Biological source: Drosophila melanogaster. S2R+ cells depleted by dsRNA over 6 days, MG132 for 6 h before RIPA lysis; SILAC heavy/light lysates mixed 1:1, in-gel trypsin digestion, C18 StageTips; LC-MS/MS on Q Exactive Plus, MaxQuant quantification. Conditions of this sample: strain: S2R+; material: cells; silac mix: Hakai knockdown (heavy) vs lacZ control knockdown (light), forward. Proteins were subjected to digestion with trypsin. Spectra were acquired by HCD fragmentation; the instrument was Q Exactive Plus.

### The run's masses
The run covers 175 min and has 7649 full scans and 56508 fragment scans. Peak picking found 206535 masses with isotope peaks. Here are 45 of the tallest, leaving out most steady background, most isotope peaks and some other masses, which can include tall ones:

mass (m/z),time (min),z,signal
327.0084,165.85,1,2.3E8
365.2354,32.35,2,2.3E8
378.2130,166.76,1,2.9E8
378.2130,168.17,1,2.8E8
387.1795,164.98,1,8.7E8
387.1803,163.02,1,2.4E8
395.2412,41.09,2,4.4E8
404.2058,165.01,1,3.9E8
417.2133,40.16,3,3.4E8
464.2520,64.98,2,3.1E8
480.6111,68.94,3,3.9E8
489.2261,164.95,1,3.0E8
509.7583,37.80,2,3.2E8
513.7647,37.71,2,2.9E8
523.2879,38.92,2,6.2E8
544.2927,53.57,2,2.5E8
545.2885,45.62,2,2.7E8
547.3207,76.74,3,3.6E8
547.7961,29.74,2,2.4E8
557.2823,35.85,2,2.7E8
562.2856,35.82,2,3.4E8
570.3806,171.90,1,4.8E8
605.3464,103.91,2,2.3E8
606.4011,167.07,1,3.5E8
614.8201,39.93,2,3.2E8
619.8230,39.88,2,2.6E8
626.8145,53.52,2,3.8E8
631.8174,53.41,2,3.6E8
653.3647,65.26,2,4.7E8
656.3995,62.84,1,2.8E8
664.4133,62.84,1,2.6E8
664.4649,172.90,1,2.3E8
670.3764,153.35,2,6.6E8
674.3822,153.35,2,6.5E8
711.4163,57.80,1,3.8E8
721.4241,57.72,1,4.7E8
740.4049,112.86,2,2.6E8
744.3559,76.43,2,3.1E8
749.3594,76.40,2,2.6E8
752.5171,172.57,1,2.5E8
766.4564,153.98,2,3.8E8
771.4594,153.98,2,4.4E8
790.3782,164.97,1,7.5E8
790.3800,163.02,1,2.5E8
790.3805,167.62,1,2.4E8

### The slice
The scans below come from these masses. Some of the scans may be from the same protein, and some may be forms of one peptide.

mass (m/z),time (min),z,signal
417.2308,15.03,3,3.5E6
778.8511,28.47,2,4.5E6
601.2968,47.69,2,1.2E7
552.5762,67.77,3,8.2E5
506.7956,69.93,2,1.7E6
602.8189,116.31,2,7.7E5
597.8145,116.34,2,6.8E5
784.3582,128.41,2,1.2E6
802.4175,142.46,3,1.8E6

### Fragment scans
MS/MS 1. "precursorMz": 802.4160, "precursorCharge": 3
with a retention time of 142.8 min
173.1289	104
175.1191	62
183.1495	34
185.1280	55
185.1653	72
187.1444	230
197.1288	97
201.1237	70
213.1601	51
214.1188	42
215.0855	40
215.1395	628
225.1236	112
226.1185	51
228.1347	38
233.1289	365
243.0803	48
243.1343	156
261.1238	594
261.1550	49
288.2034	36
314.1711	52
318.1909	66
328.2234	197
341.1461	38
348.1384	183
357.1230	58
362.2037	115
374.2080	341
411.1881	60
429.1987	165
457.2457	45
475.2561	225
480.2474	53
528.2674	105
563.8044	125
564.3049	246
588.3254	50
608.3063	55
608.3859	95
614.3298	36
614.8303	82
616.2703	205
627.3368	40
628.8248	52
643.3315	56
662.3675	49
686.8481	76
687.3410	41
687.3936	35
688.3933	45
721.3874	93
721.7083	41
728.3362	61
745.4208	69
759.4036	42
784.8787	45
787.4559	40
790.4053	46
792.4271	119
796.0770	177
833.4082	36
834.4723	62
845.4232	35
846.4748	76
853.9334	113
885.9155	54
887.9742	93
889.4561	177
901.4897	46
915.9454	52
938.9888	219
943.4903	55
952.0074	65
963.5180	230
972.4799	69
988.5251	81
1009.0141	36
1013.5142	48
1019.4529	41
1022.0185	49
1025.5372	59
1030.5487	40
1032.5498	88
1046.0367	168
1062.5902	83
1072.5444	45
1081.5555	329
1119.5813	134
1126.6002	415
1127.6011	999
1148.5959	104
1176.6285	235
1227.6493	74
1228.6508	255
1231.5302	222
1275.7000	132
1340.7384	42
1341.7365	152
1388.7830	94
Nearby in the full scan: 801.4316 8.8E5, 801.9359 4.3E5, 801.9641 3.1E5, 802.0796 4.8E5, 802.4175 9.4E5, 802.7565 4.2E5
Best hit: unknown

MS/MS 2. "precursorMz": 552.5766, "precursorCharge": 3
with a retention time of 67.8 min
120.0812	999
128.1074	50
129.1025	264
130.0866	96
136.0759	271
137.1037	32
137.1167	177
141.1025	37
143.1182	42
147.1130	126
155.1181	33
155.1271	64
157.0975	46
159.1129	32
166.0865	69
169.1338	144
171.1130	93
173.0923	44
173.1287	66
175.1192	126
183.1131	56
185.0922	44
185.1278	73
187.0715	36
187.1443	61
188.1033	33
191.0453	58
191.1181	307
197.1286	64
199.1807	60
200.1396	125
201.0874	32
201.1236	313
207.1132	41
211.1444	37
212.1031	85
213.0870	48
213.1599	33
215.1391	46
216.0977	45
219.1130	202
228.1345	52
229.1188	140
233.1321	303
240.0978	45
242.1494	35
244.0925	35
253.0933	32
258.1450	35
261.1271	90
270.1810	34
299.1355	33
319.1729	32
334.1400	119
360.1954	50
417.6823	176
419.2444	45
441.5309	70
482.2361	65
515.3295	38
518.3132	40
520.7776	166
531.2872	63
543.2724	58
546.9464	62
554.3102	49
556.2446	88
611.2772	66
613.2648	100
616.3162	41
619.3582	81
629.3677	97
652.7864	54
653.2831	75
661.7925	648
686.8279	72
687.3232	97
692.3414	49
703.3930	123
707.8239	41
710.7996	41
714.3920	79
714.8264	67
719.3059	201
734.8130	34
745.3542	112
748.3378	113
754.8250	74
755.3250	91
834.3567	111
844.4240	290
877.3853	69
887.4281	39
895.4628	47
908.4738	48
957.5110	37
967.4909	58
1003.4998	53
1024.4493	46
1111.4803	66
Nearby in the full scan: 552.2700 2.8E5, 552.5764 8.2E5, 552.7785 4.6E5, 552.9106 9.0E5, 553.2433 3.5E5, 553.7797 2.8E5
Best hit: FADPNSFEHEYGSR
Assignment confidence: secure, 99%
Explained peaks:
120.0812: imm. F
136.0759: imm. Y
175.1192: y(1)
191.1181: a(2)
219.1130: b(2)
299.1355: internal PNS
319.1729: y(3)
334.1400: b(3)
441.5309: y(11) 3+
482.2361: y(4)
556.2446: y(9) 2+
611.2772: y(5)
613.2648: y(10) 2+
652.7864: y(11)-H2O 2+
653.2831: y(11)-NH3 2+
661.7925: y(11) 2+
710.7996: y(12)-NH3 2+
719.3059: y(12) 2+
748.3378: y(6)
754.8250: y(13) 2+
755.3250: y(13) 2+ M+1
877.3853: y(7)
1024.4493: y(8)
1111.4803: y(9)

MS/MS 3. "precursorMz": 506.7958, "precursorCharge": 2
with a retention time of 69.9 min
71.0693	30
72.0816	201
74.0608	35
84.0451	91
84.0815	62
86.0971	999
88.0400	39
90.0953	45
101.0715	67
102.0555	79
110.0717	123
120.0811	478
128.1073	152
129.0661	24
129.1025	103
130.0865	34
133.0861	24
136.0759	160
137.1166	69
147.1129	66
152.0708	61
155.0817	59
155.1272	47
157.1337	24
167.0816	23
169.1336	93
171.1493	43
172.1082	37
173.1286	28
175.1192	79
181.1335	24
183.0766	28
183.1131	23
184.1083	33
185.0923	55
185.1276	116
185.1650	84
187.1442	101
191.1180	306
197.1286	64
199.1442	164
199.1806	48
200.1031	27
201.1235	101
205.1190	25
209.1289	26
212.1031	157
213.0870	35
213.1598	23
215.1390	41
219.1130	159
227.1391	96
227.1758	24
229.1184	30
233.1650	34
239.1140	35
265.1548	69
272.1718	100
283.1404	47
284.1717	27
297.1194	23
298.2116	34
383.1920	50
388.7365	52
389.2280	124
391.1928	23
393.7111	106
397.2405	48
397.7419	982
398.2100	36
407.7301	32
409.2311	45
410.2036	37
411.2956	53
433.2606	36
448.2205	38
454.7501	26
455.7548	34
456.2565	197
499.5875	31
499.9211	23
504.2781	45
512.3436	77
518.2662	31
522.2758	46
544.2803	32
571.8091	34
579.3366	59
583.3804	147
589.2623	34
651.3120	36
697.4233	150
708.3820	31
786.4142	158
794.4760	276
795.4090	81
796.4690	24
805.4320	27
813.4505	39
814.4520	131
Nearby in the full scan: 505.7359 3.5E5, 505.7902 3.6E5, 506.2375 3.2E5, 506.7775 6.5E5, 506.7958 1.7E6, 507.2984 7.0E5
Best hit: FAPNATILR[Label:13C(6)15N(4)]
Assignment confidence: secure, 99%
Explained peaks:
74.0608: imm. T
86.0971: imm. L/I
120.0811: imm. F
184.1083: internal PN-CO
185.1276: y(1)
187.1442: internal TI-CO
191.1180: a(2)
197.1286: internal TI-H2O
199.1806: internal IL-CO
212.1031: internal PN
215.1390: internal TI
219.1130: b(2)
227.1758: internal IL
283.1404: internal APN
298.2116: y(2)
388.7365: y(7)-H2O 2+
389.2280: y(7)-NH3 2+
397.7419: y(7) 2+
411.2956: y(3)
433.2606: y(8) 2+
512.3436: y(4)
583.3804: y(5)
697.4233: y(6)
794.4760: y(7)

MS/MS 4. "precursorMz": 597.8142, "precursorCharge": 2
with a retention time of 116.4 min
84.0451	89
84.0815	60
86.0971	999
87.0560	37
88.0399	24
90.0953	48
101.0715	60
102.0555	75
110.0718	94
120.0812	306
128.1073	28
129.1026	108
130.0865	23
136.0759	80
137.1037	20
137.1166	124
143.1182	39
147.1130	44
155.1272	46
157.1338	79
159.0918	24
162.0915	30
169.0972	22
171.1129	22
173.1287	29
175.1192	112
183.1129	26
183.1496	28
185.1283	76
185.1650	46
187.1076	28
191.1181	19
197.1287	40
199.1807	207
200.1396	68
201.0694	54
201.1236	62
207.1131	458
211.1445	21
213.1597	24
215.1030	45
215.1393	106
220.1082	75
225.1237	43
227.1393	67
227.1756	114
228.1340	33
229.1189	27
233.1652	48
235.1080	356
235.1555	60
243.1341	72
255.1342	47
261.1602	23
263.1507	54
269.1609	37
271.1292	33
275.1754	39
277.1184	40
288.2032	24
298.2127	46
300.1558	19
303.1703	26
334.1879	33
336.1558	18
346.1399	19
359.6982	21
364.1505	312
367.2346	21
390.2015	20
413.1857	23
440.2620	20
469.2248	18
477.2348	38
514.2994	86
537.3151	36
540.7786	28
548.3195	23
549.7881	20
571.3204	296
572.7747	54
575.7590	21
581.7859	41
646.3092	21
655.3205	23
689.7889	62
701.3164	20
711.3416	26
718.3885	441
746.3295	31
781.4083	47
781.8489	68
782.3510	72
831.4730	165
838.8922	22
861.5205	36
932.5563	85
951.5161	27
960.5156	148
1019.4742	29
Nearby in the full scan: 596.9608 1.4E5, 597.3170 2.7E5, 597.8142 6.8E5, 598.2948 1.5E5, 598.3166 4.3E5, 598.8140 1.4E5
Best hit: SFEIFGPIER
Assignment confidence: secure, 99%
Explained peaks:
84.0451: imm. E-H2O
86.0971: imm. L/I
102.0555: imm. E
120.0812: imm. F
175.1192: y(1)
183.1496: internal PI-CO
207.1131: a(2)
211.1445: internal PI
215.1393: internal EI-CO
225.1237: internal EI-H2O
233.1652: internal IF-CO
235.1080: b(2)
243.1341: internal EI
261.1602: internal IF
277.1184: internal FE
336.1558: a(3)
346.1399: b(3)-H2O
359.6982: y(6) 2+
364.1505: b(3)
390.2015: internal FEI
477.2348: b(4)
514.2994: y(4)
571.3204: y(5)
718.3885: y(6)
831.4730: y(7)
960.5156: y(8)

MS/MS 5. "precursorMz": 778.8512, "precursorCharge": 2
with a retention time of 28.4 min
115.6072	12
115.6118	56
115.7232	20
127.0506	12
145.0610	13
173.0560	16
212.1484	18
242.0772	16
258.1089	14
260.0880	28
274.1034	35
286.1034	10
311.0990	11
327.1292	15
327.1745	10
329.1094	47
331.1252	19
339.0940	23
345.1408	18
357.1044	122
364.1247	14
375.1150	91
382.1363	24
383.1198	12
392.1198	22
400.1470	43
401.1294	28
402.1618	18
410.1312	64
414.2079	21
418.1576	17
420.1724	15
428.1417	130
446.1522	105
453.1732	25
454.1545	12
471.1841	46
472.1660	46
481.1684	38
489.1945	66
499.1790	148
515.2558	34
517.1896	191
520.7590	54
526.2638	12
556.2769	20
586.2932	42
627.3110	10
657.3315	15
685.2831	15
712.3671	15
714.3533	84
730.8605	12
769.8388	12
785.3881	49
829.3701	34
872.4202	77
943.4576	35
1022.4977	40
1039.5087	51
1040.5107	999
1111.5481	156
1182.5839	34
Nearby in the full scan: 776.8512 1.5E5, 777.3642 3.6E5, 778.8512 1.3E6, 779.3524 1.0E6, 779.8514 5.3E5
Best hit: unidentified

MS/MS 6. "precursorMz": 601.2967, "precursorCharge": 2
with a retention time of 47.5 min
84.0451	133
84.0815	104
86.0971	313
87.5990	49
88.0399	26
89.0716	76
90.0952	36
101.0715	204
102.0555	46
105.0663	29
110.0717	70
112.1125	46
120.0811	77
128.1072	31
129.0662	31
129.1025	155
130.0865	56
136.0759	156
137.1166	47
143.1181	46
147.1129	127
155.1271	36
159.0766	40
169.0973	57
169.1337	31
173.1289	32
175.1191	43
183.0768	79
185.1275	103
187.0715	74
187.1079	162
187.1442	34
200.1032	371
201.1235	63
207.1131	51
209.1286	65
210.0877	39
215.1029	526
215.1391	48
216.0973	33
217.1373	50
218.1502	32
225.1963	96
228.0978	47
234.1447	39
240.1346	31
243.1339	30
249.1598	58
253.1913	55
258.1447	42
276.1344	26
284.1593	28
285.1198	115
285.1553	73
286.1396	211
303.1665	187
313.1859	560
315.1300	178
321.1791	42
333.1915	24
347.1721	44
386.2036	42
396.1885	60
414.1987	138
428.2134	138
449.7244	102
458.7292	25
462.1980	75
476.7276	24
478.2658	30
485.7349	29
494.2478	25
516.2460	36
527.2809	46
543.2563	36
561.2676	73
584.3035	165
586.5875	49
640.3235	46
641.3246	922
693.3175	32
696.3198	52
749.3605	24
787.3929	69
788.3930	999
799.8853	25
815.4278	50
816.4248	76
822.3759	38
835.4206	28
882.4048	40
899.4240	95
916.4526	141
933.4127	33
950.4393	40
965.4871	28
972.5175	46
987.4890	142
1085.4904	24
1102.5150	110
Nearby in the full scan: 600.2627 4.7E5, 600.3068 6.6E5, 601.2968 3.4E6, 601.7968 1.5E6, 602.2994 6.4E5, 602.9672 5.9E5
Best hit: DVAQQQQQEK
Assignment confidence: uncertain, 50%
Explained peaks:
84.0451: imm. E-H2O
84.0815: imm. K-NH3
88.0399: a(1)
101.0715: imm. Q
102.0555: imm. E
129.1025: y(1)-H2O
130.0865: y(1)-NH3
147.1129: y(1)
187.1079: a(2)
215.1029: b(2)
258.1447: a(3)
286.1396: b(3)
386.2036: y(3)-H2O
396.1885: b(4)-H2O
414.1987: b(4)
449.7244: y(7)-H2O 2+
458.7292: y(7) 2+
485.7349: y(8)-NH3 2+
494.2478: y(8) 2+
788.3930: y(6)
899.4240: y(7)-NH3
916.4526: y(7)
987.4890: y(8)

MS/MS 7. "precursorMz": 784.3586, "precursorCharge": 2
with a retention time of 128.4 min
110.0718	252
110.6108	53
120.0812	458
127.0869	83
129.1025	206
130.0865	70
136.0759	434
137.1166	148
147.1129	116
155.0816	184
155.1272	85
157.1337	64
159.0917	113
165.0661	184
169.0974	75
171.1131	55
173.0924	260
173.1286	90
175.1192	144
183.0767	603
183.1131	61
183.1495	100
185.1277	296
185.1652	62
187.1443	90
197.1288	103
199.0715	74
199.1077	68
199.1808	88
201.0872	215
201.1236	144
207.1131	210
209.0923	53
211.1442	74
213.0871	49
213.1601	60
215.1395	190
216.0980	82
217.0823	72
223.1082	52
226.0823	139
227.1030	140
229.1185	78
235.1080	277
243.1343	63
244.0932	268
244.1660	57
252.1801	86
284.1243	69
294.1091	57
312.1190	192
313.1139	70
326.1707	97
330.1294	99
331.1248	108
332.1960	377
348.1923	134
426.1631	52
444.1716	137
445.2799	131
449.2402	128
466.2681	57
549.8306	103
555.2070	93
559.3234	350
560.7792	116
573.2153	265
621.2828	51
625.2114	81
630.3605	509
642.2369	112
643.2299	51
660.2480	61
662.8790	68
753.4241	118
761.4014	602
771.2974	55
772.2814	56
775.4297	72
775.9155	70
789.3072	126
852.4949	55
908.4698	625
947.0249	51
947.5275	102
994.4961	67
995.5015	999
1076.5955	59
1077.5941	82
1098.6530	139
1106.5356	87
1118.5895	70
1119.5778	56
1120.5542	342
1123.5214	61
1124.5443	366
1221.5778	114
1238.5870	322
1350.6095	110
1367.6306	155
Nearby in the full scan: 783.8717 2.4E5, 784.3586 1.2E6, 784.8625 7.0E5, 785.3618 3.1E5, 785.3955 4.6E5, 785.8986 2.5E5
Best hit: no confident match

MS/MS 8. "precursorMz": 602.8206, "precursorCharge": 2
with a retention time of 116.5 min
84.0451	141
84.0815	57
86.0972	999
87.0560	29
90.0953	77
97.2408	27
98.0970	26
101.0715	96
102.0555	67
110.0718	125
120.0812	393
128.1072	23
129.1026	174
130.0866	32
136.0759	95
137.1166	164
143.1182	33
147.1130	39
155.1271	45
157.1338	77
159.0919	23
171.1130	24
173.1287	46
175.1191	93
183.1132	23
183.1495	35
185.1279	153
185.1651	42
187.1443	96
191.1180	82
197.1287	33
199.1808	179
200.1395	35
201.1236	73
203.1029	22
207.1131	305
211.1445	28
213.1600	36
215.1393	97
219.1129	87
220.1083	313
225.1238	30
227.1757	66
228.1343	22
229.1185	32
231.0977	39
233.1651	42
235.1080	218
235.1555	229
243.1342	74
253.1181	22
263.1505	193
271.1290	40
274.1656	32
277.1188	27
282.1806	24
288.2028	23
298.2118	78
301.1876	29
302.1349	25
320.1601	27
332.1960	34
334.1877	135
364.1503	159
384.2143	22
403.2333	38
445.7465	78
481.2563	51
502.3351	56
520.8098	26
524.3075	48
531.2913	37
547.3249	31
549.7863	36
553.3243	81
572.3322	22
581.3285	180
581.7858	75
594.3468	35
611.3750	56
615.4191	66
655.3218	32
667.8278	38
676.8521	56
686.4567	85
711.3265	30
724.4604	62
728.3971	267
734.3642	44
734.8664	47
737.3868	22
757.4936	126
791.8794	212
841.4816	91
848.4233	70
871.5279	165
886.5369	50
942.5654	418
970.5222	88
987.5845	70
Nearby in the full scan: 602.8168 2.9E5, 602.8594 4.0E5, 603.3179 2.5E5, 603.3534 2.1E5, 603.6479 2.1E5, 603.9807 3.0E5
Against scan 4, the neutral mass is about 10.01 Da heavier. Recurring here: that scan's b(2) and b(3). Moved by the same mass: scan 4's y(1) to 185.1279, y(4) to 524.3075, y(5) to 581.3285, y(6) to 728.3971, y(7) to 841.4816.
Best hit: SFEIFGPIER[Label:13C(6)15N(4)]
Assignment confidence: probable, 90%
Explained peaks:
84.0451: imm. E-H2O
86.0972: imm. L/I
102.0555: imm. E
120.0812: imm. F
185.1279: y(1)
207.1131: a(2)
235.1080: b(2)
364.1503: b(3)
524.3075: y(4)
581.3285: y(5)
728.3971: y(6)
841.4816: y(7)
970.5222: y(8)

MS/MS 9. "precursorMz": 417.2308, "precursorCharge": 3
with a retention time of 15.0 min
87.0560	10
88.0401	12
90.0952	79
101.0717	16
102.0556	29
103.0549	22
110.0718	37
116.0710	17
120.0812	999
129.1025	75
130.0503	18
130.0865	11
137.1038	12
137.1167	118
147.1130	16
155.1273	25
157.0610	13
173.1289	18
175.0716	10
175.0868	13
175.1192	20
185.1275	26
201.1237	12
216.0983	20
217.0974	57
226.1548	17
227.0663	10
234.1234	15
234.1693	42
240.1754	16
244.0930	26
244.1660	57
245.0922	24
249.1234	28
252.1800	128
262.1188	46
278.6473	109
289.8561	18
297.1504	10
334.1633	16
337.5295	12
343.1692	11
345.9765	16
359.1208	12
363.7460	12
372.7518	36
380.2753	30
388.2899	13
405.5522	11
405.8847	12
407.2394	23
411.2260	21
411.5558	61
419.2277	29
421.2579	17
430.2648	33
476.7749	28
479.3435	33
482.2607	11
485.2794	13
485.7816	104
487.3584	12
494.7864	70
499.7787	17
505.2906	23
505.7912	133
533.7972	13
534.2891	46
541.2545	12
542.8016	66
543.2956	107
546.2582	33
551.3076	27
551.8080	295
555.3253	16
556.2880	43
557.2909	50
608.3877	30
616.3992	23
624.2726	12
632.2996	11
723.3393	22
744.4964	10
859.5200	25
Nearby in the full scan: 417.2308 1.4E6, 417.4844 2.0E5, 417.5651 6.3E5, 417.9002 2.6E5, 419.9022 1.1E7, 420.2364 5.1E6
Best hit: no peptide assigned

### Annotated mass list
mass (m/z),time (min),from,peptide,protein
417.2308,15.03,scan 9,no label,-
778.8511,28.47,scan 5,no label,-
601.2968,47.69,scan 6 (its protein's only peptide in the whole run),DVAQQQQQEK (only a guess),"non-specific serine/threonine protein kinase (L0CPD7), if the peptide is right (rests on one peptide)"
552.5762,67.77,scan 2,FADPNSFEHEYGSR,nonA
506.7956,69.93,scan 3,FAPNATILR[Label:13C(6)15N(4)],nonA
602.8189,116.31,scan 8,SFEIFGPIER[Label:13C(6)15N(4)],nonA
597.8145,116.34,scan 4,SFEIFGPIER,nonA
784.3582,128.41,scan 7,no label,-
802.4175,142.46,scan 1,no label,-

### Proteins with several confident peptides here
- Scans 2, 3, 4 and 8: 3 peptides of Protein no-on-transient A (nonA, Q04047). These scans cover residues 371-379, 395-404 and 486-499 of its 700 residues.